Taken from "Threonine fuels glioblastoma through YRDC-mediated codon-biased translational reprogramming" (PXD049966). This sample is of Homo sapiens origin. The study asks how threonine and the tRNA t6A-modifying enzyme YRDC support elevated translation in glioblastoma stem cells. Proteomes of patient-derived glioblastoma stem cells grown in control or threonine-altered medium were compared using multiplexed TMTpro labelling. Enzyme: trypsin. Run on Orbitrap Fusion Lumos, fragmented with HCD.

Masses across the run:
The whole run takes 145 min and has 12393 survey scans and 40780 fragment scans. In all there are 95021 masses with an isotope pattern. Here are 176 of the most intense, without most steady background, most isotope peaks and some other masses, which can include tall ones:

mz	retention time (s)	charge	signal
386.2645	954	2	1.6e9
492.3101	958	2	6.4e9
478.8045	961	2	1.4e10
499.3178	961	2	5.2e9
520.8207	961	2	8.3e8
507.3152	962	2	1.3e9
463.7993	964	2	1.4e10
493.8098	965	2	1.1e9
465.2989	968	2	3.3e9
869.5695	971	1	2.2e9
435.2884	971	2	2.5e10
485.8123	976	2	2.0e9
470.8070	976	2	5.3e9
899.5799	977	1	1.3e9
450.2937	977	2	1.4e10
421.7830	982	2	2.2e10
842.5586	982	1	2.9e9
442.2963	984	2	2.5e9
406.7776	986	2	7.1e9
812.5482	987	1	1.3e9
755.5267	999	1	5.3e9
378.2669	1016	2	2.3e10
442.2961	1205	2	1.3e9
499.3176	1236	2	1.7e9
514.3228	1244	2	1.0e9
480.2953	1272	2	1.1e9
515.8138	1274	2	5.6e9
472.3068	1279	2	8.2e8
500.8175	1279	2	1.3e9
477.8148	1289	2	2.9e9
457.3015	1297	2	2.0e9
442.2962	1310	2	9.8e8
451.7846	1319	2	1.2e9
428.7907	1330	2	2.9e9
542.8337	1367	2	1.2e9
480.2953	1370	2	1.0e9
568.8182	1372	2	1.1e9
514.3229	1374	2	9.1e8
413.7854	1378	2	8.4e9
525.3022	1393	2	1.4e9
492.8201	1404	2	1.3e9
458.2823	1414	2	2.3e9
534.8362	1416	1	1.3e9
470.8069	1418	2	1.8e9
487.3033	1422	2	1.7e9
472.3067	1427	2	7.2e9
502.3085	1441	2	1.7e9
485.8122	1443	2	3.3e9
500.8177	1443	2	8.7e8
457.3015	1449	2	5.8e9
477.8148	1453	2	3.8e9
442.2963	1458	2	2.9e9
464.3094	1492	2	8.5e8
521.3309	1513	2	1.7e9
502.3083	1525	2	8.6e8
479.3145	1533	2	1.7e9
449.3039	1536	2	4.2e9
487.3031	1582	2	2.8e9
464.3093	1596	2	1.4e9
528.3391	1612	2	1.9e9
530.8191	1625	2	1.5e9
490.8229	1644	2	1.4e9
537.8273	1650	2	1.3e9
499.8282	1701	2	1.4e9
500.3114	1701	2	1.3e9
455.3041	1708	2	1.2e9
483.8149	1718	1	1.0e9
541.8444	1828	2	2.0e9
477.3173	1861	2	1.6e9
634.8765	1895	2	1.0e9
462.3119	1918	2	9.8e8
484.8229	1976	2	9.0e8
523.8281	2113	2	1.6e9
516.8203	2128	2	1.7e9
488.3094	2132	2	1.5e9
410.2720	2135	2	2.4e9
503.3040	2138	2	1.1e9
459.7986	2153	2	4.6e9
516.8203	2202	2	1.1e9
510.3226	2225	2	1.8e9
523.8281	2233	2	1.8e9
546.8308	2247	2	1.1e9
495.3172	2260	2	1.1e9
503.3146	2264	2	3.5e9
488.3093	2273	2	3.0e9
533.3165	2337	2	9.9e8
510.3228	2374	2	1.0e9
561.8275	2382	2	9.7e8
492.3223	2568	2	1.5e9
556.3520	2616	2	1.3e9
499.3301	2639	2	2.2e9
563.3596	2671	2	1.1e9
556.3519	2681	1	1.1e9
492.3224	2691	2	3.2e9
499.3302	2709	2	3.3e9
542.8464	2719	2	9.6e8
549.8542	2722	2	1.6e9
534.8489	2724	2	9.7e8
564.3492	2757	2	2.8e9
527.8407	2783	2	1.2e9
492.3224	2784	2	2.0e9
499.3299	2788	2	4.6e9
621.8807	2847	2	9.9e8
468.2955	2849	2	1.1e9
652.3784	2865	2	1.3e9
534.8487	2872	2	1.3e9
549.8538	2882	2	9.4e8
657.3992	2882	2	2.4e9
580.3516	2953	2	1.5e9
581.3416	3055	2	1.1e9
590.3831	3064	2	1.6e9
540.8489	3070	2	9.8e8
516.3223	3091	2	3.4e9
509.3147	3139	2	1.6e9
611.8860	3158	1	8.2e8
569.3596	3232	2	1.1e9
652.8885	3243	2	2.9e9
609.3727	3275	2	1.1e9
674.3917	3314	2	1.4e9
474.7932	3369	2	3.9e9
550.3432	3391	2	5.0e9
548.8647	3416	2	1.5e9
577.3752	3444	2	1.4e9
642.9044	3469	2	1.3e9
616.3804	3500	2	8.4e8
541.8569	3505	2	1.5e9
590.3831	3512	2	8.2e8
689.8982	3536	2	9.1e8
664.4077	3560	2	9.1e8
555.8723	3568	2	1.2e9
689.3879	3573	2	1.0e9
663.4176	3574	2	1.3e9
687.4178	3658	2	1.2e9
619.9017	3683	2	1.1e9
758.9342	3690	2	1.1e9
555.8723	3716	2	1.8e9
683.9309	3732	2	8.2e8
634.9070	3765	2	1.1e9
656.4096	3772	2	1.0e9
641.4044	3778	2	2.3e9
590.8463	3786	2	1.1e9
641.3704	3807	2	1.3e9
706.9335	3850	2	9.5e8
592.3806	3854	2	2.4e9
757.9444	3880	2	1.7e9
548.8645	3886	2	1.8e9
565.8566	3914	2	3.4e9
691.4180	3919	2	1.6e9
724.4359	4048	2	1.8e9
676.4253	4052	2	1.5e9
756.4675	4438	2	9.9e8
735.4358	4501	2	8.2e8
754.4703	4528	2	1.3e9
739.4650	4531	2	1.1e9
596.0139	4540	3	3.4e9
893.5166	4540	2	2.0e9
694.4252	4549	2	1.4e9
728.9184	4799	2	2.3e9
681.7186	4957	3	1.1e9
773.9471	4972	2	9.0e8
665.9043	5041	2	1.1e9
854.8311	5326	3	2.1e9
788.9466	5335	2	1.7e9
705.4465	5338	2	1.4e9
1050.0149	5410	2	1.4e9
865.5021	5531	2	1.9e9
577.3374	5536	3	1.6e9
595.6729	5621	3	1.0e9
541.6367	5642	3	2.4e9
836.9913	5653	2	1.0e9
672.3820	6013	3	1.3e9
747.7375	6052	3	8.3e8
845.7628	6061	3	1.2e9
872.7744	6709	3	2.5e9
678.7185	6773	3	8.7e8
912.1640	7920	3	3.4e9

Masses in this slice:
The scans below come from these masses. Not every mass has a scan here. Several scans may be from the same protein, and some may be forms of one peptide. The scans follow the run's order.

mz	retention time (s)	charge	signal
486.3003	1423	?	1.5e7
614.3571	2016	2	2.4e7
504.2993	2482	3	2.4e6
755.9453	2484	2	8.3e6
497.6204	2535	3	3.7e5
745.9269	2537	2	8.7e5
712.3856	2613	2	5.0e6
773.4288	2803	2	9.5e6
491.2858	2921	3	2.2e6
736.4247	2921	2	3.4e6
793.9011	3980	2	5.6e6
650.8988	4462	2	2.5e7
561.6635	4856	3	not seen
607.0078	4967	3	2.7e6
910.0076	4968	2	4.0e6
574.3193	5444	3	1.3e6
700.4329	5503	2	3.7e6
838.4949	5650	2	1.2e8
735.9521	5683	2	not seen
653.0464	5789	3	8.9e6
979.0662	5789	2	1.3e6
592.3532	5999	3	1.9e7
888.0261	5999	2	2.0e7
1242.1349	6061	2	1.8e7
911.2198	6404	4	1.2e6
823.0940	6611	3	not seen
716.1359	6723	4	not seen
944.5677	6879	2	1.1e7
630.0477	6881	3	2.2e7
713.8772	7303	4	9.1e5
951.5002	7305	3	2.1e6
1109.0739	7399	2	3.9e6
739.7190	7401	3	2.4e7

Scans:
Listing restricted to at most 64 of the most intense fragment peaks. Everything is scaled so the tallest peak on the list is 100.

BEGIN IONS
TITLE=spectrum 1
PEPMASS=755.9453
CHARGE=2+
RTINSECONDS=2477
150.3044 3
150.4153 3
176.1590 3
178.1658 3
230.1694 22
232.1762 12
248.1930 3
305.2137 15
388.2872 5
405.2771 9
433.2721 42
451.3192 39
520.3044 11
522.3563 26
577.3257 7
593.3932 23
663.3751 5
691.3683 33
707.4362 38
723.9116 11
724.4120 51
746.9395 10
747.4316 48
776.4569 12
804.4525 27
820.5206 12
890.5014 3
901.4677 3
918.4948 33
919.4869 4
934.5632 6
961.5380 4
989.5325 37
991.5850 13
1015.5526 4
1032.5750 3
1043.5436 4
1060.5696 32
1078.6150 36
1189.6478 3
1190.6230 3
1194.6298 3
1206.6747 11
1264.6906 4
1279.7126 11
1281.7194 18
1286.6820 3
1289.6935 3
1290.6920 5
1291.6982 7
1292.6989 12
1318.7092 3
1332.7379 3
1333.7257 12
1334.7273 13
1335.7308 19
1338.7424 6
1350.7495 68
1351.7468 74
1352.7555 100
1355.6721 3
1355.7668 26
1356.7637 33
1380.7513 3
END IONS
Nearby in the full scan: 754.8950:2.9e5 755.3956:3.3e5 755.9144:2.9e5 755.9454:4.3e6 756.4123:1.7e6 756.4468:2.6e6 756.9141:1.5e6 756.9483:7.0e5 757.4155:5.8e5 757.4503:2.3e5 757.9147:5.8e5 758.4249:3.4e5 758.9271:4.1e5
Assigned peaks:
  451.3192 y(1) +K[TMTpro]
  522.3563 y(2) +A
  593.3932 y(3) +A
  707.4362 y(4) +N
  820.5206 y(5) +I
  934.5632 y(6) +N
  991.5850 y(7) +G
  1078.6150 y(8) +S
  433.2721 b(1) +[TMTpro]-Q
  520.3044 b(2) +S
  577.3257 b(3) +G
  691.3683 b(4) +N
  804.4525 b(5) +I
  918.4948 b(6) +N
  989.5325 b(7) +A
  1060.5696 b(8) +A
  901.4677 b(6)-NH3
  1043.5436 b(8)-NH3
  405.2771 a(1)
  663.3751 a(4)
  776.4569 a(5)
  890.5014 a(6)
  961.5380 a(7)
  1032.5750 a(8)
  746.9395 precursor-H2O++
  747.4316 precursor-NH3++
  305.2137 whole tag
Possible sequences:
1. [TMTpro]-QSGNINAAK[TMTpro]	0.99
Protein: T-complex protein 1 subunit gamma (CCT3, P49368)

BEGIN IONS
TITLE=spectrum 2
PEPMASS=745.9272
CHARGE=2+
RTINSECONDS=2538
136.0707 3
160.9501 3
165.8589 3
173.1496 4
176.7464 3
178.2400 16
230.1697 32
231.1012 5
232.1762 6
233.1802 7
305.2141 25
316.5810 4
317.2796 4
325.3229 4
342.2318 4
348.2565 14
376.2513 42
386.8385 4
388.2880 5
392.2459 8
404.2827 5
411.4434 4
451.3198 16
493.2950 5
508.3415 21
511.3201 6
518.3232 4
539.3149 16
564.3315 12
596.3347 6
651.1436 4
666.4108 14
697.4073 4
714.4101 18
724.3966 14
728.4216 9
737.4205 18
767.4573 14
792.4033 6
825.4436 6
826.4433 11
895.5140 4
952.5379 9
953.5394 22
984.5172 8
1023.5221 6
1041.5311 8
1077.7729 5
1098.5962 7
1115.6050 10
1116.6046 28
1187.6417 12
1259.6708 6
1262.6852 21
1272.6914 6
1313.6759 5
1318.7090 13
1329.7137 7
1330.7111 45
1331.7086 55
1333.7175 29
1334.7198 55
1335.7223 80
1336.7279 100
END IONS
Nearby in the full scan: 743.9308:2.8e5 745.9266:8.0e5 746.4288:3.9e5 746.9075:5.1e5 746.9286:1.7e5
Assigned peaks:
  451.3198 y(1) +K[TMTpro]
  508.3415 y(2) +G
  666.4108 y(4) +GT
  767.4573 y(5) +T
  895.5140 y(6) +Q
  952.5379 y(7) +G
  1115.6050 y(8) +Y
  376.2513 b(1) +[TMTpro]-A
  539.3149 b(2) +Y
  596.3347 b(3) +G
  724.3966 b(4) +Q
  825.4436 b(5) +T
  348.2565 a(1)
  511.3201 a(2)
  737.4205 precursor-NH3++
  305.2141 whole tag
Possible sequences:
1. [TMTpro]-AYGQTGTGK[TMTpro]	0.99
Protein: Kinesin-like protein KIF11 (KIF11, P52732) (or a close relative)

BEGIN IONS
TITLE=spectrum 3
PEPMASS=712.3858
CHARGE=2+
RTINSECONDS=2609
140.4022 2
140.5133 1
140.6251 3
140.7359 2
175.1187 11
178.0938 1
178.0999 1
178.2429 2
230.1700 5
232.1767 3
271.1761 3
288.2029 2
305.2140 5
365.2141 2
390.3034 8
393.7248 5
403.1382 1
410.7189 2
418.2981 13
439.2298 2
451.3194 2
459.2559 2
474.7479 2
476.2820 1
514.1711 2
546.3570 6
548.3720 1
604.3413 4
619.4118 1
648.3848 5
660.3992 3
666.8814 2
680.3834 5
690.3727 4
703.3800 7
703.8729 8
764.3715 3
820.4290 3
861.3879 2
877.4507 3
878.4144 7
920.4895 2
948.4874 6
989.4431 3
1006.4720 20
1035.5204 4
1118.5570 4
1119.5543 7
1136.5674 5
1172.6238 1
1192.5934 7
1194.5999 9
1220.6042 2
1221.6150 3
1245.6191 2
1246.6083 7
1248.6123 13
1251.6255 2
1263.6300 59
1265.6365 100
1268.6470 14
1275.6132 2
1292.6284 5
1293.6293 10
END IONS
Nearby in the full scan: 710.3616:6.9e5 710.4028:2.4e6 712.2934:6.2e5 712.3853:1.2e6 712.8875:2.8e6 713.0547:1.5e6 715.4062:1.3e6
Assigned peaks:
  175.1187 y(1) +R
  288.2029 y(2) +I
  476.2820 y(4) +ST
  604.3413 y(6) +GA
  764.3715 y(7) +C[Carbamidomethyl]
  878.4144 y(8) +N
  1006.4720 y(9) +Q
  418.2981 b(1) +[TMTpro]-I
  546.3570 b(2) +Q
  660.3992 b(3) +N
  820.4290 b(4) +C[Carbamidomethyl]
  877.4507 b(5) +G
  948.4874 b(6) +A
  1035.5204 b(7) +S
  1136.5674 b(8) +T
  271.1761 y(2)-NH3
  459.2559 y(4)-NH3
  861.3879 y(8)-NH3
  989.4431 y(9)-NH3
  1118.5570 b(8)-H2O
  390.3034 a(1)
  920.4895 a(6)
  703.3800 precursor-H2O++
  703.8729 precursor-NH3++
  403.1382 internal QNC[Carbamidomethyl]
  305.2140 whole tag
Possible sequences:
1. [TMTpro]-IQNC[Carbamidomethyl]GASTIR	0.99
Protein: T-complex protein 1 subunit gamma (CCT3, P49368)

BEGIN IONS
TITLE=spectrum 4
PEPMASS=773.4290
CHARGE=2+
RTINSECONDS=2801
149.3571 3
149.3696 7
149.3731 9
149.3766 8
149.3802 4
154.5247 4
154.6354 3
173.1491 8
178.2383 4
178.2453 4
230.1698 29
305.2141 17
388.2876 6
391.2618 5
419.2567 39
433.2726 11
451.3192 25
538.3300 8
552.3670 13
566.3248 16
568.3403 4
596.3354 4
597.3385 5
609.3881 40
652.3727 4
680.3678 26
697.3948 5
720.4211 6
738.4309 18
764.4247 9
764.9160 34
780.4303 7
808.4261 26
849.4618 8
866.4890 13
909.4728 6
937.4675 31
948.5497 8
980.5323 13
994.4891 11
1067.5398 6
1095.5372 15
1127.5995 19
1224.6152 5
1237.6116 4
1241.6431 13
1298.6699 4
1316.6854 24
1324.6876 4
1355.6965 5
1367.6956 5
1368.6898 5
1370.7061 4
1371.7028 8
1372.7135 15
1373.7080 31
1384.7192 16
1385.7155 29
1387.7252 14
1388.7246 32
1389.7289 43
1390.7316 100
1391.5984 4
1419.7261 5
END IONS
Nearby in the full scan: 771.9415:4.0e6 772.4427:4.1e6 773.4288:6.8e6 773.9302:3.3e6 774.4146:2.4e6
Assigned peaks:
  451.3192 y(1) +K[TMTpro]
  552.3670 y(2) +T
  609.3881 y(3) +G
  738.4309 y(4) +E
  866.4890 y(5) +Q
  980.5323 y(6) +N
  1127.5995 y(7) +F
  419.2567 b(1) +[TMTpro]-N
  566.3248 b(2) +F
  680.3678 b(3) +N
  808.4261 b(4) +Q
  937.4675 b(5) +E
  994.4891 b(6) +G
  1095.5372 b(7) +T
  720.4211 y(4)-H2O
  849.4618 y(5)-NH3
  391.2618 a(1)
  538.3300 a(2)
  652.3727 a(3)
  780.4303 a(4)
  909.4728 a(5)
  1067.5398 a(7)
  764.4247 precursor-H2O++
  764.9160 precursor-NH3++
  305.2141 whole tag
Possible sequences:
1. [TMTpro]-NFNQEGTK[TMTpro]	0.99
Protein: Kinesin-like protein KIF11 (KIF11, P52732)

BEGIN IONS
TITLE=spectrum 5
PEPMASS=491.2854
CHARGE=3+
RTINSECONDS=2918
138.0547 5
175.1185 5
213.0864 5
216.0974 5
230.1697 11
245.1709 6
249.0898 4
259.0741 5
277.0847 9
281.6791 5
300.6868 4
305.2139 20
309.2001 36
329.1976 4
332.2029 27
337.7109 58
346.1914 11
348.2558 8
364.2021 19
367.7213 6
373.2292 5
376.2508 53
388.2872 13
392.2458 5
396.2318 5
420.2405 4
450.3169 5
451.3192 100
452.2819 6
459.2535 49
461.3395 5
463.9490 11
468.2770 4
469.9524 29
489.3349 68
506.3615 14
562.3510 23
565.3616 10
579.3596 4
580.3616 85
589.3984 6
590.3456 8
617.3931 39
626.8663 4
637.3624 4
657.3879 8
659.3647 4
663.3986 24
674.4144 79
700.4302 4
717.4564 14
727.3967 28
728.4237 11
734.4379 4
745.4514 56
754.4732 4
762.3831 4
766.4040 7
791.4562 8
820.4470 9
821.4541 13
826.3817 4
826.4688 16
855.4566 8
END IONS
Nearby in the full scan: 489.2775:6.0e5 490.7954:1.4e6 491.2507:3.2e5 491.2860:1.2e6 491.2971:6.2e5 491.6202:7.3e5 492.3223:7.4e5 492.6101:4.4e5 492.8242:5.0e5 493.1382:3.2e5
Assigned peaks:
  451.3192 y(1) +K[TMTpro]
  580.3616 y(2) +E
  727.3967 y(3) +M[Oxidation]
  364.2021 y(3)++
  855.4566 y(5) +GA
  376.2508 b(1) +[TMTpro]-A
  489.3349 b(2) +L
  617.3931 b(3) +Q
  674.4144 b(4) +G
  745.4514 b(5) +A
  562.3510 y(2)-H2O
  281.6791 y(2)-H2O++
  663.3986 y(3)-CH4SO
  332.2029 y(3)-CH4SO++
  734.4379 y(4)-CH4SO
  791.4562 y(5)-CH4SO
  657.3879 b(4)-NH3
  728.4237 b(5)-NH3
  348.2558 a(1)
  461.3395 a(2)
  589.3984 a(3)
  717.4564 a(5)
  469.9524 precursor-CH4SO+++
  249.0898 internal M[Oxidation]E-CO
  259.0741 internal M[Oxidation]E-H2O
  277.0847 internal M[Oxidation]E
  305.2139 whole tag
Possible sequences:
1. [TMTpro]-ALQGAM[Oxidation]EK[TMTpro]	0.99
Protein: Golgin subfamily A member 2 (GOLGA2, Q08379)

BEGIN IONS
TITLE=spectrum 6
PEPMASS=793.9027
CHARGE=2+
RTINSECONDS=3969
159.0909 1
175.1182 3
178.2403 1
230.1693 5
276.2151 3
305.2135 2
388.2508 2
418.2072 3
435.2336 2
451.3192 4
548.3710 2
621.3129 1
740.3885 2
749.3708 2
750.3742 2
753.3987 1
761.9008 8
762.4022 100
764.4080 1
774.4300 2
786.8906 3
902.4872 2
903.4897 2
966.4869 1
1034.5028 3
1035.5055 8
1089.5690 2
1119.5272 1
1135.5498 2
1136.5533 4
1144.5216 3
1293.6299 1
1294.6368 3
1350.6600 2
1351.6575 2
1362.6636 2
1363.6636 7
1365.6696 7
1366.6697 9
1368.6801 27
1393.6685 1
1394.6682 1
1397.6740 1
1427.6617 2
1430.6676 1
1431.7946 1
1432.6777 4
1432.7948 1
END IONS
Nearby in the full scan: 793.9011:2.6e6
Assigned peaks:
  175.1182 y(1) +R
  435.2336 y(3) +PY
  621.3129 y(4) +W
  749.3708 y(5) +Q
  1034.5028 y(8) +GVE
  1135.5498 y(9) +T
  966.4869 b(6)
  418.2072 y(3)-NH3
  774.4300 b(5)-CH4SO
  902.4872 b(6)-CH4SO
  1394.6682 b(9)-H2O
  761.9008 precursor-CH4SO++
  159.0909 immonium W
  305.2135 whole tag
Possible sequences:
1. [TMTpro]-M[Oxidation]TGVEQWPYR	0.90
Protein: T-complex protein 1 subunit gamma (CCT3, P49368)

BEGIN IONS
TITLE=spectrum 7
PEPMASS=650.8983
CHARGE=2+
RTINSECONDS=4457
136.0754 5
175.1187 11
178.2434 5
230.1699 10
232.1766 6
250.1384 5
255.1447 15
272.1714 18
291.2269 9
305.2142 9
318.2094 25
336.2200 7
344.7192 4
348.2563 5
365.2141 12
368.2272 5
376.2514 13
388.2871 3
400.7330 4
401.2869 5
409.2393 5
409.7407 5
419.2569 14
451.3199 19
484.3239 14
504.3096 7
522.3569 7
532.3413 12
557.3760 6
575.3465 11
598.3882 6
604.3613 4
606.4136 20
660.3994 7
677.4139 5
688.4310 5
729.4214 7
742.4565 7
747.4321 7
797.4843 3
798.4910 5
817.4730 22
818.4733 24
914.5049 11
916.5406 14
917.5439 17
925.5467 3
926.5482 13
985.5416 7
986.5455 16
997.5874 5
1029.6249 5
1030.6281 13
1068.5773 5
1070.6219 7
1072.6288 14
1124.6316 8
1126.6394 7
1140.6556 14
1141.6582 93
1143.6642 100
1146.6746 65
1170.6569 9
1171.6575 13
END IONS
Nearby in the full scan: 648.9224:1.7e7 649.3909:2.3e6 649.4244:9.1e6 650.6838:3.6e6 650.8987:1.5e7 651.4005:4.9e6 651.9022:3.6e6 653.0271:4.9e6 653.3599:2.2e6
Assigned peaks:
  175.1187 y(1) +R
  272.1714 y(2) +P
  484.3239 y(4) +VI
  797.4843 y(7) +ALE
  925.5467 y(8) +Q
  376.2514 b(1) +[TMTpro]-A
  504.3096 b(2) +Q
  575.3465 b(3) +A
  688.4310 b(4) +L
  817.4730 b(5) +E
  916.5406 b(6) +V
  1029.6249 b(7) +I
  255.1447 y(2)-NH3
  368.2272 y(3)-NH3
  348.2563 a(1)
  305.2142 whole tag
Possible sequences:
1. [TMTpro]-AQALEVIPR	0.99
Protein: T-complex protein 1 subunit gamma (CCT3, P49368)

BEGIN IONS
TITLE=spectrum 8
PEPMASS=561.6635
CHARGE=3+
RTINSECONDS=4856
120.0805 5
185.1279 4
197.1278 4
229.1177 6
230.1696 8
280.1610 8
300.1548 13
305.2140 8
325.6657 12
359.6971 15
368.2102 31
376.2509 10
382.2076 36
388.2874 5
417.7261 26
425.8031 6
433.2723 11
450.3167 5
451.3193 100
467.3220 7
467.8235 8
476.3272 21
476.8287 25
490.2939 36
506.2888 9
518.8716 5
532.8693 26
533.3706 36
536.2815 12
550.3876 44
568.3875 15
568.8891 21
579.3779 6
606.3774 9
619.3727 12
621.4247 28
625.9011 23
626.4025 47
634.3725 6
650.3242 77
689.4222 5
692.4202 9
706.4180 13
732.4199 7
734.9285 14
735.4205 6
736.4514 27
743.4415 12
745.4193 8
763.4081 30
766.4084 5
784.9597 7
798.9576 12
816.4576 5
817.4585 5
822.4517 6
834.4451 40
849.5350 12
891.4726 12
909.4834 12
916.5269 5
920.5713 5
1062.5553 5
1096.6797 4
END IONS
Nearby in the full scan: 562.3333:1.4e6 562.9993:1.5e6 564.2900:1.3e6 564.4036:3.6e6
Assigned peaks:
  451.3193 y(1) +K[TMTpro]
  550.3876 y(2) +V
  621.4247 y(3) +A
  736.4514 y(4) +D
  849.5350 y(5) +L
  920.5713 y(6) +A
  376.2509 b(1) +[TMTpro]-A
  536.2815 b(2) +C[Carbamidomethyl]
  650.3242 b(3) +N
  763.4081 b(4) +I
  834.4451 b(5) +A
  1062.5553 b(7) +LD
  185.1279 internal IA
  229.1177 internal LD
  300.1548 internal ALD
  305.2140 whole tag
Possible sequences:
1. [TMTpro]-AC[Carbamidomethyl]NIALDAVK[TMTpro]	0.99
Protein: T-complex protein 1 subunit gamma (CCT3, P49368)

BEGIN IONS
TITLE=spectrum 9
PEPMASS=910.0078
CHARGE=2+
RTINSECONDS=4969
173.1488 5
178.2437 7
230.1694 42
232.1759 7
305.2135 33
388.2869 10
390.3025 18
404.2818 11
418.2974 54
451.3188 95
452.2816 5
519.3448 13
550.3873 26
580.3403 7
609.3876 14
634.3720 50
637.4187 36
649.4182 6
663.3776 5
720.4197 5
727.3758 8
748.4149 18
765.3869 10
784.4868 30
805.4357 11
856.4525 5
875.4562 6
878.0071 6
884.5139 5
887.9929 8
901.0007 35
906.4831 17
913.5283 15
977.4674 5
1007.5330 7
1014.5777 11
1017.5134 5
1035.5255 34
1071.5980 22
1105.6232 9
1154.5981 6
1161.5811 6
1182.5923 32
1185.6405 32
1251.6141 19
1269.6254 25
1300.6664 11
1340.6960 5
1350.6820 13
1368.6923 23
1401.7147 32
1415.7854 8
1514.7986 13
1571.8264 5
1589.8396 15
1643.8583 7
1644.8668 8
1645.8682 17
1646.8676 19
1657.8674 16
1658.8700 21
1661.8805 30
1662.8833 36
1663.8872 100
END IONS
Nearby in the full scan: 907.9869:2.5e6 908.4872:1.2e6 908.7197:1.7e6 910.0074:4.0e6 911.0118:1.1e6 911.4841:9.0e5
Assigned peaks:
  451.3188 y(1) +K[TMTpro]
  550.3873 y(2) +V
  637.4187 y(3) +S
  784.4868 y(4) +F
  913.5283 y(5) +E
  1014.5777 y(6) +T
  1071.5980 y(7) +G
  1185.6405 y(8) +N
  1300.6664 y(9) +D
  1401.7147 y(10) +T
  418.2974 b(1) +[TMTpro]-L
  519.3448 b(2) +T
  634.3720 b(3) +D
  748.4149 b(4) +N
  805.4357 b(5) +G
  906.4831 b(6) +T
  1035.5255 b(7) +E
  1182.5923 b(8) +F
  1269.6254 b(9) +S
  1368.6923 b(10) +V
  1017.5134 b(7)-H2O
  1251.6141 b(9)-H2O
  1350.6820 b(10)-H2O
  390.3025 a(1)
  720.4197 a(4)
  1007.5330 a(7)
  1154.5981 a(8)
  1340.6960 a(10)
  901.0007 precursor-H2O++
  305.2135 whole tag
Possible sequences:
1. [TMTpro]-LTDNGTEFSVK[TMTpro]	0.99
Protein: Kinesin-like protein KIF11 (KIF11, P52732)

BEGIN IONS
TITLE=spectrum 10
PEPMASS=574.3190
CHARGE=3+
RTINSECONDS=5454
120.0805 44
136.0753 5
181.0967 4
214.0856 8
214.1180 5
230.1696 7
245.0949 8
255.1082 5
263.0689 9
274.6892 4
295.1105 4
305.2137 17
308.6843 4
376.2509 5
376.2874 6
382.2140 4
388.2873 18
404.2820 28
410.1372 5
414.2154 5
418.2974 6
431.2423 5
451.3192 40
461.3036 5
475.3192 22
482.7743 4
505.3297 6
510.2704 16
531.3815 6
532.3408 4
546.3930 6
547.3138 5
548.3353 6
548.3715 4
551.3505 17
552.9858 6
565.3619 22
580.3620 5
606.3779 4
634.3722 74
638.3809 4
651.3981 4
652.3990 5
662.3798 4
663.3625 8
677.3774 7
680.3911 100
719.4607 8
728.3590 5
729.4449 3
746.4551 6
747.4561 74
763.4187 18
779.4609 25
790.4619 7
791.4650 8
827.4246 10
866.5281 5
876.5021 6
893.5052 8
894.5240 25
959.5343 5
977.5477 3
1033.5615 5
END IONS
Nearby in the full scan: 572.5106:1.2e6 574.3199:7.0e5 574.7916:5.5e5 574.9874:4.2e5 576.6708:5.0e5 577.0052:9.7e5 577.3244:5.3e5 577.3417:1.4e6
Assigned peaks:
  451.3192 y(1) +K[TMTpro]
  565.3619 y(2) +N
  680.3911 y(3) +D
  827.4246 y(4) +M[Oxidation]
  414.2154 y(4)++
  404.2820 b(1) +[TMTpro]-V
  505.3297 b(2) +T
  634.3722 b(3) +E
  747.4561 b(4) +L
  894.5240 b(5) +F
  548.3353 y(2)-NH3
  662.3798 y(3)-H2O
  663.3625 y(3)-NH3
  382.2140 y(4)-CH4SO++
  729.4449 b(4)-H2O
  376.2874 a(1)
  606.3779 a(3)
  719.4607 a(4)
  866.5281 a(5)
  552.9858 precursor-CH4SO+++
  263.0689 internal M[Oxidation]D
  295.1105 internal FM[Oxidation]
  410.1372 internal FM[Oxidation]D
  120.0805 immonium F
  305.2137 whole tag
Possible sequences:
1. [TMTpro]-VTELFM[Oxidation]DNK[TMTpro]	0.99
Protein: Kinesin-like protein KIF11 (KIF11, P52732)

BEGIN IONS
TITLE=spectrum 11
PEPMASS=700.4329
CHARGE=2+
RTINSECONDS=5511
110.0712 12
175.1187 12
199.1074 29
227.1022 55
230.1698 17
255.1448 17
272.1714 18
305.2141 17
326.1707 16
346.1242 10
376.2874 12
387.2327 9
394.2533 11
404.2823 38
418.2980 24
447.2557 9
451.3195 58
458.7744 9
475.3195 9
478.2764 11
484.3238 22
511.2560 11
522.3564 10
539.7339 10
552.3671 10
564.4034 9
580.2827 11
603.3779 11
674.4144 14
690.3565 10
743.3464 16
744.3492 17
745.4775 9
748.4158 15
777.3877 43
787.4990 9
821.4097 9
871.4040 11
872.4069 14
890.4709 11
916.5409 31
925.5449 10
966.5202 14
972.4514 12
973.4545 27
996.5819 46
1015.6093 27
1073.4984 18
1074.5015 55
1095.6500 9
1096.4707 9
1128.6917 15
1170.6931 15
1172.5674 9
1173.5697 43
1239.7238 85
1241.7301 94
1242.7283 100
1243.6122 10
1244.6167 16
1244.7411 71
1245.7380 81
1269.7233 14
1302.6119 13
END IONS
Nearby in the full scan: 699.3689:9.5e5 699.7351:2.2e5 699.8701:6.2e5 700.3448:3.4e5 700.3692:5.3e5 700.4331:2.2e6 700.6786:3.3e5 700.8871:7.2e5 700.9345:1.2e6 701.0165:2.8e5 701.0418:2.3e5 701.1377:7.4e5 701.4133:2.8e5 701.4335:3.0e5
Relative to scan 7, this peptide measures about 99.07 Da heavier. The peaks in common include scan 7's y(1), y(2), y(4) and y(8). Shifted by that mass: that scan's b(1) to 475.3195 (b(2) here), b(2) to 603.3779 (b(3) here), b(3) to 674.4144 (b(4) here), b(4) to 787.4990 (b(5) here), b(5) to 916.5409 (b(6) here).
Assigned peaks:
  175.1187 y(1) +R
  272.1714 y(2) +P
  484.3238 y(4) +VI
  925.5449 y(8)
  996.5819 y(9) +A
  404.2823 b(1) +[TMTpro]-V
  475.3195 b(2) +A
  603.3779 b(3) +Q
  674.4144 b(4) +A
  787.4990 b(5) +L
  916.5409 b(6) +E
  1015.6093 b(7) +V
  1128.6917 b(8) +I
  255.1448 y(2)-NH3
  376.2874 a(1)
  305.2141 whole tag
Possible sequences:
1. [TMTpro]-VAQALEVIPR	0.99
Protein: T-complex protein 1 subunit gamma (CCT3, P49368)

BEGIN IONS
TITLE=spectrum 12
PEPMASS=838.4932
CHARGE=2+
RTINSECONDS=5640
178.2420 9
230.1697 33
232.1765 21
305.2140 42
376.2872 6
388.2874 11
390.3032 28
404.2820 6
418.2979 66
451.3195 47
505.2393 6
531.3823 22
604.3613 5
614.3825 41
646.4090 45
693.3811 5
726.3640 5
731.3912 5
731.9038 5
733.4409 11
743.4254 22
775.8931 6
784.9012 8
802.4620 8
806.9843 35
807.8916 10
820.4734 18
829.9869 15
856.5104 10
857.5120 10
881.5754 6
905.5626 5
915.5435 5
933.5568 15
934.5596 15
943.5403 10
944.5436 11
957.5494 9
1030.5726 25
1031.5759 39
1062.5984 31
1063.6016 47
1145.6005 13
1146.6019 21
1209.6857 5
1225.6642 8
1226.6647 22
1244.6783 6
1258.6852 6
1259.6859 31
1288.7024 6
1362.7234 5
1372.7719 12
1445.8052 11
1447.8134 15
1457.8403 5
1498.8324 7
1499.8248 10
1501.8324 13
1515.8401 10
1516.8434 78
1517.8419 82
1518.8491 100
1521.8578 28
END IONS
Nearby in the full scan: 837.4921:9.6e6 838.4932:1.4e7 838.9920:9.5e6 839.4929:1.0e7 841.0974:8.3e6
Assigned peaks:
  451.3195 y(1) +K[TMTpro]
  614.3825 y(2) +Y
  743.4254 y(3) +E
  856.5104 y(4) +L
  943.5403 y(5) +S
  1030.5726 y(6) +S
  1145.6005 y(7) +D
  1258.6852 y(8) +L
  418.2979 b(1) +[TMTpro]-L
  531.3823 b(2) +L
  646.4090 b(3) +D
  733.4409 b(4) +S
  820.4734 b(5) +S
  933.5568 b(6) +L
  1062.5984 b(7) +E
  1225.6642 b(8) +Y
  802.4620 b(5)-H2O
  915.5435 b(6)-H2O
  390.3032 a(1)
  905.5626 a(6)
  305.2140 whole tag
  857.5120 y(4) M+1
  934.5596 b(6) M+1
  944.5436 y(5) M+1
Possible sequences:
1. [TMTpro]-LLDSSLEYK[TMTpro]	0.99
Protein: T-complex protein 1 subunit gamma (CCT3, P49368)

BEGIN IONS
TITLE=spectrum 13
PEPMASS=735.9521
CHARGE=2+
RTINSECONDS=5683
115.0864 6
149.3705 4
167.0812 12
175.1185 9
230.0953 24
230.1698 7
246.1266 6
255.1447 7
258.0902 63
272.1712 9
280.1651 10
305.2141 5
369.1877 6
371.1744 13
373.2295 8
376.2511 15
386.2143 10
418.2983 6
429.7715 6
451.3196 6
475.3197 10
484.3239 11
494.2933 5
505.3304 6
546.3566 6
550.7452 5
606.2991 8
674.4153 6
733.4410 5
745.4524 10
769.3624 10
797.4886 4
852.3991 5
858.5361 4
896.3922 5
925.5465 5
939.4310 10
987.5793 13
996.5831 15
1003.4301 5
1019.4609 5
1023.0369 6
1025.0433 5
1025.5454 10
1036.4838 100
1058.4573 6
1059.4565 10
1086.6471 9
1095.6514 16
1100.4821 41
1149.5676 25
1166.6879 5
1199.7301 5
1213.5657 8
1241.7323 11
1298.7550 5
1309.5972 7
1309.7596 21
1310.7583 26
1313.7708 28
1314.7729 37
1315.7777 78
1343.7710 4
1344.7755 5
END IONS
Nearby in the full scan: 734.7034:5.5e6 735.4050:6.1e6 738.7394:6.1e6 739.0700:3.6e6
Relative to scan 11, this peptide measures about 71.04 Da heavier. The peaks in common include scan 11's y(1), y(2), y(4), y(8) and y(9). Moved by the same mass: scan 11's b(1) to 475.3197 (b(2) here), b(2) to 546.3566 (b(3) here), b(3) to 674.4153 (b(4) here), b(4) to 745.4524 (b(5) here), b(5) to 858.5361 (b(6) here).
Assigned peaks:
  175.1185 y(1) +R
  272.1712 y(2) +P
  484.3239 y(4) +VI
  797.4886 y(7) +ALE
  925.5465 y(8) +Q
  996.5831 y(9) +A
  1095.6514 y(10) +V
  376.2511 b(1) +[TMTpro]-A
  475.3197 b(2) +V
  546.3566 b(3) +A
  674.4153 b(4) +Q
  745.4524 b(5) +A
  858.5361 b(6) +L
  987.5793 b(7) +E
  1086.6471 b(8) +V
  1199.7301 b(9) +I
  255.1447 y(2)-NH3
  305.2141 whole tag
Possible sequences:
1. [TMTpro]-AVAQALEVIPR	0.99
Protein: T-complex protein 1 subunit gamma (CCT3, P49368)

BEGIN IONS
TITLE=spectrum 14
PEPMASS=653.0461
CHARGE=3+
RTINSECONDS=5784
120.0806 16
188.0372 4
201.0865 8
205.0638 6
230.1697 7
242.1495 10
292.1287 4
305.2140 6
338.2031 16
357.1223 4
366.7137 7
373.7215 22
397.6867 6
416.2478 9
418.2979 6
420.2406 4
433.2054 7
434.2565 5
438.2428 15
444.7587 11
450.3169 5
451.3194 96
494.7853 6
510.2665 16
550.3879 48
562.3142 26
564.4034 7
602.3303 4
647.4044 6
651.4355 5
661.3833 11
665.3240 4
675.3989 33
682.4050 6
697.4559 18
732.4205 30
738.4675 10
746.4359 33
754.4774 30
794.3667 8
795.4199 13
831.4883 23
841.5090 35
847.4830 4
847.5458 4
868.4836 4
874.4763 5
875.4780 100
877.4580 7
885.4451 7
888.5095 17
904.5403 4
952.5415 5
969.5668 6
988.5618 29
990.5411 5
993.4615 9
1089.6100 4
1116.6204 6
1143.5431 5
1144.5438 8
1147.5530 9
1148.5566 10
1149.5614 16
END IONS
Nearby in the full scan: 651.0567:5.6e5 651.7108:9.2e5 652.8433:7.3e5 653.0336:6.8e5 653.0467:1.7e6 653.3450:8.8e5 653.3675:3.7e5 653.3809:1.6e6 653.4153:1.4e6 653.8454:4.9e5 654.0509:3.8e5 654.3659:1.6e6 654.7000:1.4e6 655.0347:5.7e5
Assigned peaks:
  451.3194 y(1) +K[TMTpro]
  550.3879 y(2) +V
  697.4559 y(3) +F
  754.4774 y(4) +G
  841.5090 y(5) +S
  969.5668 y(6) +Q
  434.2565 b(1) +[TMTpro]-E
  562.3142 b(2) +Q
  675.3989 b(3) +L
  746.4359 b(4) +A
  875.4780 b(5) +E
  988.5618 b(6) +L
  1116.6204 b(7) +Q
  952.5415 y(6)-NH3
  647.4044 a(3)
  847.4830 a(5)
  201.0865 internal AE
  242.1495 internal QL
  292.1287 internal SGF
  120.0806 immonium F
  305.2140 whole tag
Possible sequences:
1. [TMTpro]-EQLAELQSGFVK[TMTpro]	0.99
Protein: Golgin subfamily A member 2 (GOLGA2, Q08379)

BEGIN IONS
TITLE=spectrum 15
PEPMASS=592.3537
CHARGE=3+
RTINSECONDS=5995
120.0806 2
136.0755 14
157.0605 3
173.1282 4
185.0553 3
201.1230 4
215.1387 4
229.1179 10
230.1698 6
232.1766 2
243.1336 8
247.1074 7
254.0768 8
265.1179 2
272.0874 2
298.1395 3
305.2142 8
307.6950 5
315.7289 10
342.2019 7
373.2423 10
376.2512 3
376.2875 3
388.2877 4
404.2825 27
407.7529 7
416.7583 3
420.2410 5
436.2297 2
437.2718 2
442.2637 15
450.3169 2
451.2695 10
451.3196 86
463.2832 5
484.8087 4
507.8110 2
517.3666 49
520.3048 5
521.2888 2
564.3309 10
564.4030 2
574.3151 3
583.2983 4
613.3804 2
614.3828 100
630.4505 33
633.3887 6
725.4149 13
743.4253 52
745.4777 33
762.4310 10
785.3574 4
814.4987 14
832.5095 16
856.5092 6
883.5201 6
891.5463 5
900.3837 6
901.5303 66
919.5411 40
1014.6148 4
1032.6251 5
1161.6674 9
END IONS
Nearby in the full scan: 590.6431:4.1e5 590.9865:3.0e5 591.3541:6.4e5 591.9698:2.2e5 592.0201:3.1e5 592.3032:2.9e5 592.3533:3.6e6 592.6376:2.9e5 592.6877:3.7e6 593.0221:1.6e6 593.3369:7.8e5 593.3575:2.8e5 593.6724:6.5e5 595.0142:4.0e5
Against scan 12, this peptide measures about 99.07 Da heavier. Shared peaks include that scan's y(1), y(2), y(3) and y(4). Moved by the same mass: that scan's b(1) to 517.3666 (b(2) here), b(2) to 630.4505 (b(3) here), b(3) to 745.4777 (b(4) here), b(4) to 832.5095 (b(5) here), b(5) to 919.5411 (b(6) here).
Assigned peaks:
  451.3196 y(1) +K[TMTpro]
  614.3828 y(2) +Y
  307.6950 y(2)++
  743.4253 y(3) +E
  856.5092 y(4) +L
  404.2825 b(1) +[TMTpro]-V
  517.3666 b(2) +L
  630.4505 b(3) +L
  745.4777 b(4) +D
  832.5095 b(5) +S
  919.5411 b(6) +S
  1032.6251 b(7) +L
  1161.6674 b(8) +E
  725.4149 y(3)-H2O
  420.2410 y(4)-NH3++
  814.4987 b(5)-H2O
  901.5303 b(6)-H2O
  1014.6148 b(7)-H2O
  376.2875 a(1)
  891.5463 a(6)
  173.1282 internal SL-CO
  201.1230 internal SL
  215.1387 internal LE-CO
  229.1179 internal LD
  243.1336 internal LE
  342.2019 internal LLD
  136.0755 immonium Y
  305.2142 whole tag
Possible sequences:
1. [TMTpro]-VLLDSSLEYK[TMTpro]	0.99
Protein: T-complex protein 1 subunit gamma (CCT3, P49368)

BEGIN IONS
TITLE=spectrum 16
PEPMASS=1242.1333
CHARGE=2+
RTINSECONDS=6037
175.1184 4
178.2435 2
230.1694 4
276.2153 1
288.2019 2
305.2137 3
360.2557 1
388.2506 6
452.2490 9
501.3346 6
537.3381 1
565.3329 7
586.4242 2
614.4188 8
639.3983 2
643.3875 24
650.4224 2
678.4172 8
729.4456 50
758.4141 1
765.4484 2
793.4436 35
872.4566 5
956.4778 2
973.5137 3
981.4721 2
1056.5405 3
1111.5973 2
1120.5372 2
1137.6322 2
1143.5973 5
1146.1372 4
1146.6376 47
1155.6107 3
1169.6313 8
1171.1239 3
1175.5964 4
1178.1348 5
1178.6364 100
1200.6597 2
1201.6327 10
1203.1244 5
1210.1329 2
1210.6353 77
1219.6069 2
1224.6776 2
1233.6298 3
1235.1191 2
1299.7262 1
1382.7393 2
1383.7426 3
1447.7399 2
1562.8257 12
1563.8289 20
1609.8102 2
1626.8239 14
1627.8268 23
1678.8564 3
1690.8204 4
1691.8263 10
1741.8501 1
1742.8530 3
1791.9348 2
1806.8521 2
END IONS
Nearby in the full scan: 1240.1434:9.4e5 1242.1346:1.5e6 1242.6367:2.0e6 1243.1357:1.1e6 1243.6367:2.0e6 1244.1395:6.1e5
Assigned peaks:
  175.1184 y(1) +R
  288.2019 y(2) +L
  643.3875 y(6)
  758.4141 y(7) +D
  872.4566 y(8) +N
  1120.5372 y(10) +M[Oxidation]T
  1219.6069 y(11) +V
  956.4778 y(9)-NH3
  1056.5405 y(10)-CH4SO
  1155.6107 y(11)-CH4SO
  1382.7393 y(14)-CH4SO
  1210.1329 precursor-CH4SO++
  1233.6298 precursor-NH3++
  305.2137 whole tag
  1383.7426 y(14)-CH4SO M+1
Possible sequences:
1. [TMTpro]-M[Dioxidation]LLDPMGGIVM[Oxidation]TNDGNAILR	0.30
2. [TMTpro]-MLLDPM[Dioxidation]GGIVM[Oxidation]TNDGNAILR	0.10
These differ only in where the modification sits.
Protein: T-complex protein 1 subunit gamma (CCT3, P49368), if the peptide is right

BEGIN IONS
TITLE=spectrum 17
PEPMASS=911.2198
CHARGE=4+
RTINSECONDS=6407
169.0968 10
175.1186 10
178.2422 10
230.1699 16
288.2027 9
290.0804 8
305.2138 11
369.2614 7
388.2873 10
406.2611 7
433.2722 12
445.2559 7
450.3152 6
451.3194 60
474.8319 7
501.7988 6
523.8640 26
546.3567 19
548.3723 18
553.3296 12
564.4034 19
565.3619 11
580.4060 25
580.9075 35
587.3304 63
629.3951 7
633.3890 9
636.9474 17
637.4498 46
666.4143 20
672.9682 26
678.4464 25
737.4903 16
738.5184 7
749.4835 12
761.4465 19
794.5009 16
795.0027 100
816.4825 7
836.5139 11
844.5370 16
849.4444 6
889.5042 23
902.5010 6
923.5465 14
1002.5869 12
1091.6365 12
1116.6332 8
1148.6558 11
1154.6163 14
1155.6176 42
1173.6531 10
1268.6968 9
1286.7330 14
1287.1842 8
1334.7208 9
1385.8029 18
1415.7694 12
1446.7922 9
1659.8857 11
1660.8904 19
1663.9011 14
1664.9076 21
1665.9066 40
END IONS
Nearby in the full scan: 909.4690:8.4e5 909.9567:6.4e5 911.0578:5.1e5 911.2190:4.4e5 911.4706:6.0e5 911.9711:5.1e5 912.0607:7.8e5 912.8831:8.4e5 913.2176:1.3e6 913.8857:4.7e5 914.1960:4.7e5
Assigned peaks:
  451.3194 y(1) +K[TMTpro]
  564.4034 y(2) +L
  678.4464 y(3) +N
  749.4835 y(4) +A
  836.5139 y(5) +S
  923.5465 y(6) +S
  1091.6365 y(8) +PA
  1148.6558 y(9) +G
  1334.7208 y(11) +GE
  433.2722 b(1) +[TMTpro]-Q
  546.3567 b(2) +L
  633.3890 b(3) +S
  761.4465 b(4) +Q
  889.5042 b(5) +Q
  1002.5869 b(6) +L
  1116.6332 b(7) +N
  1173.6531 b(8) +G
  1286.7330 b(9) +L
  1385.8029 b(10) +V
  305.2138 whole tag
Possible sequences:
1. [TMTpro]-QLSQQLNGLVC[Carbamidomethyl]ESATC[Carbamidomethyl]VNGEGPASSANLK[TMTpro] via the M+1 peak	0.98
Protein: Golgin subfamily A member 2 (GOLGA2, Q08379)

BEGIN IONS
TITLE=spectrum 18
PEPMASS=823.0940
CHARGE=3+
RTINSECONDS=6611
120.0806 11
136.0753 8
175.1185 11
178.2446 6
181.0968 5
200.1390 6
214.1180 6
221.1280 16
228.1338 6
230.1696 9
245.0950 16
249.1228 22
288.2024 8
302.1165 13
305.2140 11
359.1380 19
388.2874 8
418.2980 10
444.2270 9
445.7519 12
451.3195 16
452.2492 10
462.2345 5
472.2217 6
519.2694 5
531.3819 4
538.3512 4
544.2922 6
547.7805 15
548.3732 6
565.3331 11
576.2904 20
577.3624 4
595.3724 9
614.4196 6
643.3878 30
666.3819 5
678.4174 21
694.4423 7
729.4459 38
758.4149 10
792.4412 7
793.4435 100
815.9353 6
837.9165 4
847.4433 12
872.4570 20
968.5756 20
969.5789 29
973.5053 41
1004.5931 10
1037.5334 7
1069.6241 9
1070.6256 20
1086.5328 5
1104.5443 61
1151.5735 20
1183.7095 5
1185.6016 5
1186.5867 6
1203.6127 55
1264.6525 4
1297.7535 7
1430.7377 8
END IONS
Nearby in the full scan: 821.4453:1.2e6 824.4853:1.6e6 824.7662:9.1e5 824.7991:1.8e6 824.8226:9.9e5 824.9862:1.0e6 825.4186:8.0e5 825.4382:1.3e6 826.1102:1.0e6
Assigned peaks:
  175.1185 y(1) +R
  288.2024 y(2) +L
  643.3878 y(6)
  758.4149 y(7) +D
  872.4570 y(8) +N
  973.5053 y(9) +T
  1104.5443 y(10) +M
  1203.6127 y(11) +V
  1430.7377 y(14) +GGI
  837.9165 y(16)++ +PM[Oxidation]
  452.2492 b(1) +[TMTpro]-M[Oxidation]
  565.3331 b(2) +L
  678.4174 b(3) +L
  793.4435 b(4) +D
  1037.5334 b(6) +PM[Oxidation]
  1151.5735 b(8) +GG
  1264.6525 b(9) +I
  1086.5328 y(10)-H2O
  1185.6016 y(11)-H2O
  1186.5867 y(11)-NH3
  614.4196 b(3)-CH4SO
  729.4459 b(4)-CH4SO
  228.1338 internal GGI
  245.0950 internal PM[Oxidation]
  302.1165 internal PM[Oxidation]G
  359.1380 internal PM[Oxidation]GG
  472.2217 internal PM[Oxidation]GGI
  305.2140 whole tag
Possible sequences:
1. [TMTpro]-M[Oxidation]LLDPM[Oxidation]GGIVMTNDGNAILR	0.99
Protein: T-complex protein 1 subunit gamma (CCT3, P49368)

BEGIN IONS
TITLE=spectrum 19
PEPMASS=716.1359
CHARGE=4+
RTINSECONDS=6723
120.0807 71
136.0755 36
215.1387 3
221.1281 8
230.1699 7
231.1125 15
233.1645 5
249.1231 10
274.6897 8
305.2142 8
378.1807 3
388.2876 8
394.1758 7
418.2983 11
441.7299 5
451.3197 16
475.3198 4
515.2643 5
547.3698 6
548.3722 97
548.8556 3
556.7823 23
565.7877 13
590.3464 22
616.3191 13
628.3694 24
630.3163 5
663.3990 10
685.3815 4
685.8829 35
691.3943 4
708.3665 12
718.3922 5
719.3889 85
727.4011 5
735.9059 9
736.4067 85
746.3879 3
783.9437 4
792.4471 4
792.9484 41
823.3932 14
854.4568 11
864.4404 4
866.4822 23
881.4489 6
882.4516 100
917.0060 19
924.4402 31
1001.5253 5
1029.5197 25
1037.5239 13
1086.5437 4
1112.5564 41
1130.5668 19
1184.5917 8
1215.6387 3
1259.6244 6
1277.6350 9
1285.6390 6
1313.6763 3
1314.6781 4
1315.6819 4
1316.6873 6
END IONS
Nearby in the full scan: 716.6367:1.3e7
Assigned peaks:
  451.3197 y(1) +K[TMTpro]
  548.3722 y(2) +P
  274.6897 y(2)++
  663.3990 y(3) +D
  628.3694 y(5)++ +C[Carbamidomethyl]K[TMTpro]
  685.8829 y(6)++ +D
  736.4067 y(7)++ +T
  792.9484 y(8)++ +I
  866.4822 y(9)++ +F
  917.0060 y(10)++ +T
  418.2983 b(1) +[TMTpro]-I
  475.3198 b(2) +G
  590.3464 b(3) +D
  719.3889 b(4) +E
  882.4516 b(5) +Y
  1029.5197 b(6) +F
  1130.5668 b(7) +T
  1277.6350 b(8) +F
  727.4011 y(7)-H2O++
  783.9437 y(8)-H2O++
  864.4404 b(5)-H2O
  1112.5564 b(7)-H2O
  1259.6244 b(8)-H2O
  691.3943 a(4)
  854.4568 a(5)
  1001.5253 a(6)
  215.1387 internal IT
  221.1281 internal FT-CO
  231.1125 internal FT-H2O
  249.1231 internal FT
  708.3665 internal DC[Carbamidomethyl]K[TMTpro]
  823.3932 internal DC[Carbamidomethyl]K[TMTpro]D
  120.0807 immonium F
  136.0755 immonium Y
  305.2142 whole tag
Possible sequences:
1. [TMTpro]-IGDEYFTFITDC[Carbamidomethyl]K[TMTpro]DPK[TMTpro]	0.99
Protein: T-complex protein 1 subunit gamma (CCT3, P49368)

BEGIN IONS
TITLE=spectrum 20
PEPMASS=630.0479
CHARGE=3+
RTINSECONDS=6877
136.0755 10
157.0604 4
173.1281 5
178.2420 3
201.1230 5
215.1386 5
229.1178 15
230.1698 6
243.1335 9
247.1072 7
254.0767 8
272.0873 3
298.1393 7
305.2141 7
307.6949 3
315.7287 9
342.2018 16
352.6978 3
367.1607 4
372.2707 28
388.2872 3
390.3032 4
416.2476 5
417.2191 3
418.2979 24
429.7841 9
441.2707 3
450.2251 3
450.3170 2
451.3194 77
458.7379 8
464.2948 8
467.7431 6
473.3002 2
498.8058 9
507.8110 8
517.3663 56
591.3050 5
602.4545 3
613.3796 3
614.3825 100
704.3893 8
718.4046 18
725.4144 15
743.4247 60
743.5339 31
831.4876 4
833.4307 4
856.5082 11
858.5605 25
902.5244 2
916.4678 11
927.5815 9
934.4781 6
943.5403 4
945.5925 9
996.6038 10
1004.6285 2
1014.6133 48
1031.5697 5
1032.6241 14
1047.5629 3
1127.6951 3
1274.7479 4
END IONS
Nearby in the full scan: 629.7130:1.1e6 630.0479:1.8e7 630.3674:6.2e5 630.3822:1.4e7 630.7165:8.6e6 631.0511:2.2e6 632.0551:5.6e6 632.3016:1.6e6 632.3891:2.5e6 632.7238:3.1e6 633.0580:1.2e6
Relative to scan 15, the neutral mass is about 113.08 Da heavier. The peaks in common include scan 15's y(1), y(2), y(2)++, y(3) and y(4). Shifted by that mass: scan 15's b(1) to 517.3663 (b(2) here), b(3) to 743.5339 (b(4) here), b(4) to 858.5605 (b(5) here), b(5) to 945.5925 (b(6) here), b(6) to 1032.6241 (b(7) here).
Assigned peaks:
  451.3194 y(1) +K[TMTpro]
  614.3825 y(2) +Y
  307.6949 y(2)++
  743.4247 y(3) +E
  856.5082 y(4) +L
  943.5403 y(5) +S
  418.2979 b(1) +[TMTpro]-I
  517.3663 b(2) +V
  743.5339 b(4) +LL
  858.5605 b(5) +D
  945.5925 b(6) +S
  1032.6241 b(7) +S
  1274.7479 b(9) +LE
  725.4144 y(3)-H2O
  927.5815 b(6)-H2O
  1014.6133 b(7)-H2O
  1127.6951 b(8)-H2O
  390.3032 a(1)
  602.4545 a(3)
  1004.6285 a(7)
  173.1281 internal SL-CO
  201.1230 internal SL
  215.1386 internal LE-CO
  229.1178 internal LD
  243.1335 internal LE
  342.2018 internal LLD
  441.2707 internal VLLD
  136.0755 immonium Y
  305.2141 whole tag
Possible sequences:
1. [TMTpro]-IVLLDSSLEYK[TMTpro]	0.99
Protein: T-complex protein 1 subunit gamma (CCT3, P49368)

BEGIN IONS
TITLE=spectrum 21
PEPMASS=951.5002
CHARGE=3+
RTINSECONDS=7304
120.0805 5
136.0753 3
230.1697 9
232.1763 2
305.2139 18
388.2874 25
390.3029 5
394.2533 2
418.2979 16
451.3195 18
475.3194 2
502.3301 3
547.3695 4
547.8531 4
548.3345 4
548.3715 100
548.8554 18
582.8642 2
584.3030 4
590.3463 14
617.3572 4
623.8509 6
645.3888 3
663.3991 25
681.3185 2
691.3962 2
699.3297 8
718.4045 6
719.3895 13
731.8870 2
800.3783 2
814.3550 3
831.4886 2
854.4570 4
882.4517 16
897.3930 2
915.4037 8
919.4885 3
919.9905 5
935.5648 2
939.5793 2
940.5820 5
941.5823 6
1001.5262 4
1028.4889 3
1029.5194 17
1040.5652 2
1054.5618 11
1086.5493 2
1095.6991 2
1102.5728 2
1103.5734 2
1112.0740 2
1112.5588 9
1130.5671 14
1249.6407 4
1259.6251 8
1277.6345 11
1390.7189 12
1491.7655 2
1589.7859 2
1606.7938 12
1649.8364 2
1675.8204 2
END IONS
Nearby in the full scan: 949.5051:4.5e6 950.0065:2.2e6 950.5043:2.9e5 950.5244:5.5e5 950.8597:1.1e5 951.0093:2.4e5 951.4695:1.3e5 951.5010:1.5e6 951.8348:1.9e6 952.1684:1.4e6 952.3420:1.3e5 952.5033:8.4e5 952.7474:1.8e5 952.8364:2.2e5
Against scan 19, the neutral mass is about 9.04 Da lighter. The peaks in common include that scan's b(4), b(5), b(6), b(7), b(8), y(1), y(2) and y(3). Shifted by that mass, divided by the ion's charge: that scan's y(5)++ to 623.8509, y(7)++ to 731.8870.
Assigned peaks:
  451.3195 y(1) +K[TMTpro]
  548.3715 y(2) +P
  663.3991 y(3) +D
  1095.6991 y(4) +K[TMTpro]
  623.8509 y(5)++ +C[Trioxidation]
  731.8870 y(7)++ +TD
  418.2979 b(1) +[TMTpro]-I
  475.3194 b(2) +G
  590.3463 b(3) +D
  719.3895 b(4) +E
  882.4517 b(5) +Y
  1029.5194 b(6) +F
  1130.5671 b(7) +T
  1277.6345 b(8) +F
  1390.7189 b(9) +I
  1491.7655 b(10) +T
  1606.7938 b(11) +D
  645.3888 y(3)-H2O
  1112.5588 b(7)-H2O
  1259.6251 b(8)-H2O
  1086.5493 b(13)-H2O++
  390.3029 a(1)
  691.3962 a(4)
  854.4570 a(5)
  1001.5262 a(6)
  1102.5728 a(7)
  1249.6407 a(8)
  548.3345 internal K[TMTpro]D
  584.3030 internal C[Trioxidation]K[TMTpro]
  699.3297 internal DC[Trioxidation]K[TMTpro]
  800.3783 internal TDC[Trioxidation]K[TMTpro]
  814.3550 internal DC[Trioxidation]K[TMTpro]D
  120.0805 immonium F
  136.0753 immonium Y
  305.2139 whole tag
  1103.5734 a(7) M+1
Possible sequences:
1. [TMTpro]-IGDEYFTFITDC[Trioxidation]K[TMTpro]DPK[TMTpro]	0.90
Protein: T-complex protein 1 subunit gamma (CCT3, P49368)

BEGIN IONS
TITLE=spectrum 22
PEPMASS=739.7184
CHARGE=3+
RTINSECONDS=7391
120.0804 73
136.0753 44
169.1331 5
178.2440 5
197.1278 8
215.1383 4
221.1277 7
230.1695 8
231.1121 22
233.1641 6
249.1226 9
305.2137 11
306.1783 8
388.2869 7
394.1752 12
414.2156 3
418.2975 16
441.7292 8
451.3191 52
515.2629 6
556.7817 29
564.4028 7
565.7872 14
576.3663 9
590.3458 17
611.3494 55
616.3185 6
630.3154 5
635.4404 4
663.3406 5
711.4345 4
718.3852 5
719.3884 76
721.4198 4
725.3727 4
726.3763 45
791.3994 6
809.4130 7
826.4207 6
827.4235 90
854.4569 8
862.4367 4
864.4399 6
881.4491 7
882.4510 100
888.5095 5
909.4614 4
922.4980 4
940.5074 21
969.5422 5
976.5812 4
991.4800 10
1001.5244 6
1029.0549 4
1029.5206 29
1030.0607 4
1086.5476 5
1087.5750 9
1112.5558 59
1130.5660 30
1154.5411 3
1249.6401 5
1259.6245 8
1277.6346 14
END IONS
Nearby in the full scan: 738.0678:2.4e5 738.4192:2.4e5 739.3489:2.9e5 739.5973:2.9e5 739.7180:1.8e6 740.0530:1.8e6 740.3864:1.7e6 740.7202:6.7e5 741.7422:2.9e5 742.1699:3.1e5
Relative to scan 19, the neutral mass is about 644.38 Da lighter. Recurring here: that scan's b(1), b(3), b(4), b(5), b(6), b(7), b(8) and y(1). Moved by the same mass, divided by the ion's charge: scan 19's y(5)++ to 306.1783 (y(2)++ here), y(7)++ to 414.2156 (y(4)++ here).
Assigned peaks:
  451.3191 y(1) +K[TMTpro]
  611.3494 y(2) +C[Carbamidomethyl]
  306.1783 y(2)++
  726.3763 y(3) +D
  827.4235 y(4) +T
  414.2156 y(4)++
  940.5074 y(5) +I
  1087.5750 y(6) +F
  418.2975 b(1) +[TMTpro]-I
  590.3458 b(3) +GD
  719.3884 b(4) +E
  882.4510 b(5) +Y
  1029.5206 b(6) +F
  1130.5660 b(7) +T
  1277.6346 b(8) +F
  809.4130 y(4)-H2O
  922.4980 y(5)-H2O
  864.4399 b(5)-H2O
  1112.5558 b(7)-H2O
  1259.6245 b(8)-H2O
  854.4569 a(5)
  1001.5244 a(6)
  1249.6401 a(8)
  197.1278 internal IT-H2O
  215.1383 internal IT
  221.1277 internal FT-CO
  231.1121 internal FT-H2O
  249.1226 internal FT
  120.0804 immonium F
  136.0753 immonium Y
  305.2137 whole tag
Possible sequences:
1. [TMTpro]-IGDEYFTFITDC[Carbamidomethyl]K[TMTpro]	0.99
Protein: T-complex protein 1 subunit gamma (CCT3, P49368)

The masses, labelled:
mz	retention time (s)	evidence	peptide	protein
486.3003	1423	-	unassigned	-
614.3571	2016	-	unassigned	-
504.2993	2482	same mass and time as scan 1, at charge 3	[TMTpro]-QSGNINAAK[TMTpro]	CCT3
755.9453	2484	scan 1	[TMTpro]-QSGNINAAK[TMTpro]	CCT3
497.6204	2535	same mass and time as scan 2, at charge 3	[TMTpro]-AYGQTGTGK[TMTpro]	KIF11 (or a close relative)
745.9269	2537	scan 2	[TMTpro]-AYGQTGTGK[TMTpro]	KIF11 (or a close relative)
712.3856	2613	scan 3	[TMTpro]-IQNC[Carbamidomethyl]GASTIR	CCT3
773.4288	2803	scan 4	[TMTpro]-NFNQEGTK[TMTpro]	KIF11
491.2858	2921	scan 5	[TMTpro]-ALQGAM[Oxidation]EK[TMTpro]	GOLGA2
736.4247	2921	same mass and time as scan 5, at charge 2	[TMTpro]-ALQGAM[Oxidation]EK[TMTpro]	GOLGA2
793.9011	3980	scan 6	[TMTpro]-M[Oxidation]TGVEQWPYR	CCT3
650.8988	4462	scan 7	[TMTpro]-AQALEVIPR	CCT3
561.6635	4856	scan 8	[TMTpro]-AC[Carbamidomethyl]NIALDAVK[TMTpro]	CCT3
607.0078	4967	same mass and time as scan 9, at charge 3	[TMTpro]-LTDNGTEFSVK[TMTpro]	KIF11
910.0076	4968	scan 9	[TMTpro]-LTDNGTEFSVK[TMTpro]	KIF11
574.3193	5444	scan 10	[TMTpro]-VTELFM[Oxidation]DNK[TMTpro]	KIF11
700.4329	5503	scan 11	[TMTpro]-VAQALEVIPR	CCT3
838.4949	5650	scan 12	[TMTpro]-LLDSSLEYK[TMTpro]	CCT3
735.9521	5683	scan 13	[TMTpro]-AVAQALEVIPR	CCT3
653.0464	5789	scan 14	[TMTpro]-EQLAELQSGFVK[TMTpro]	GOLGA2
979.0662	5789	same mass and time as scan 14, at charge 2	[TMTpro]-EQLAELQSGFVK[TMTpro]	GOLGA2
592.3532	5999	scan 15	[TMTpro]-VLLDSSLEYK[TMTpro]	CCT3
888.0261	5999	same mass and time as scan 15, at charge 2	[TMTpro]-VLLDSSLEYK[TMTpro]	CCT3
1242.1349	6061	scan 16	[TMTpro]-M[Dioxidation]LLDPMGGIVM[Oxidation]TNDGNAILR (only a guess)	CCT3, if the peptide is right
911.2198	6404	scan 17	[TMTpro]-QLSQQLNGLVC[Carbamidomethyl]ESATC[Carbamidomethyl]VNGEGPASSANLK[TMTpro] via the M+1 peak	GOLGA2
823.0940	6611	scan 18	[TMTpro]-M[Oxidation]LLDPM[Oxidation]GGIVMTNDGNAILR	CCT3
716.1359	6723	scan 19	[TMTpro]-IGDEYFTFITDC[Carbamidomethyl]K[TMTpro]DPK[TMTpro]	CCT3
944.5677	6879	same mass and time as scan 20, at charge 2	[TMTpro]-IVLLDSSLEYK[TMTpro]	CCT3
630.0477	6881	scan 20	[TMTpro]-IVLLDSSLEYK[TMTpro]	CCT3
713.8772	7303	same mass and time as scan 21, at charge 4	[TMTpro]-IGDEYFTFITDC[Trioxidation]K[TMTpro]DPK[TMTpro]	CCT3
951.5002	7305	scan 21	[TMTpro]-IGDEYFTFITDC[Trioxidation]K[TMTpro]DPK[TMTpro]	CCT3
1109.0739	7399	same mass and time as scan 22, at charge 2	[TMTpro]-IGDEYFTFITDC[Carbamidomethyl]K[TMTpro]	CCT3
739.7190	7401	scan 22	[TMTpro]-IGDEYFTFITDC[Carbamidomethyl]K[TMTpro]	CCT3

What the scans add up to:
- Scans 1, 3, 6, 7, 8, 11, 12, 13, 15, 18, 19, 20, 21 and 22: 13 peptides of T-complex protein 1 subunit gamma (CCT3, P49368). These scans cover residues 23-31, 49-68, 172-181, 238-248, 355-370, 429-449 and 452-461 of its 545 residues. Scan 16 may belong here too.
- Scans 2, 4, 9 and 10: 4 peptides of Kinesin-like protein KIF11 (KIF11, P52732). These scans cover residues 103-111, 147-157, 436-444 and 785-792 of its 1056 residues. 1 of the peptides could also come from a close relative.
- Scans 5, 14 and 17: 3 peptides of Golgin subfamily A member 2 (GOLGA2, Q08379). These scans cover residues 129-157, 547-558 and 800-807 of its 1002 residues.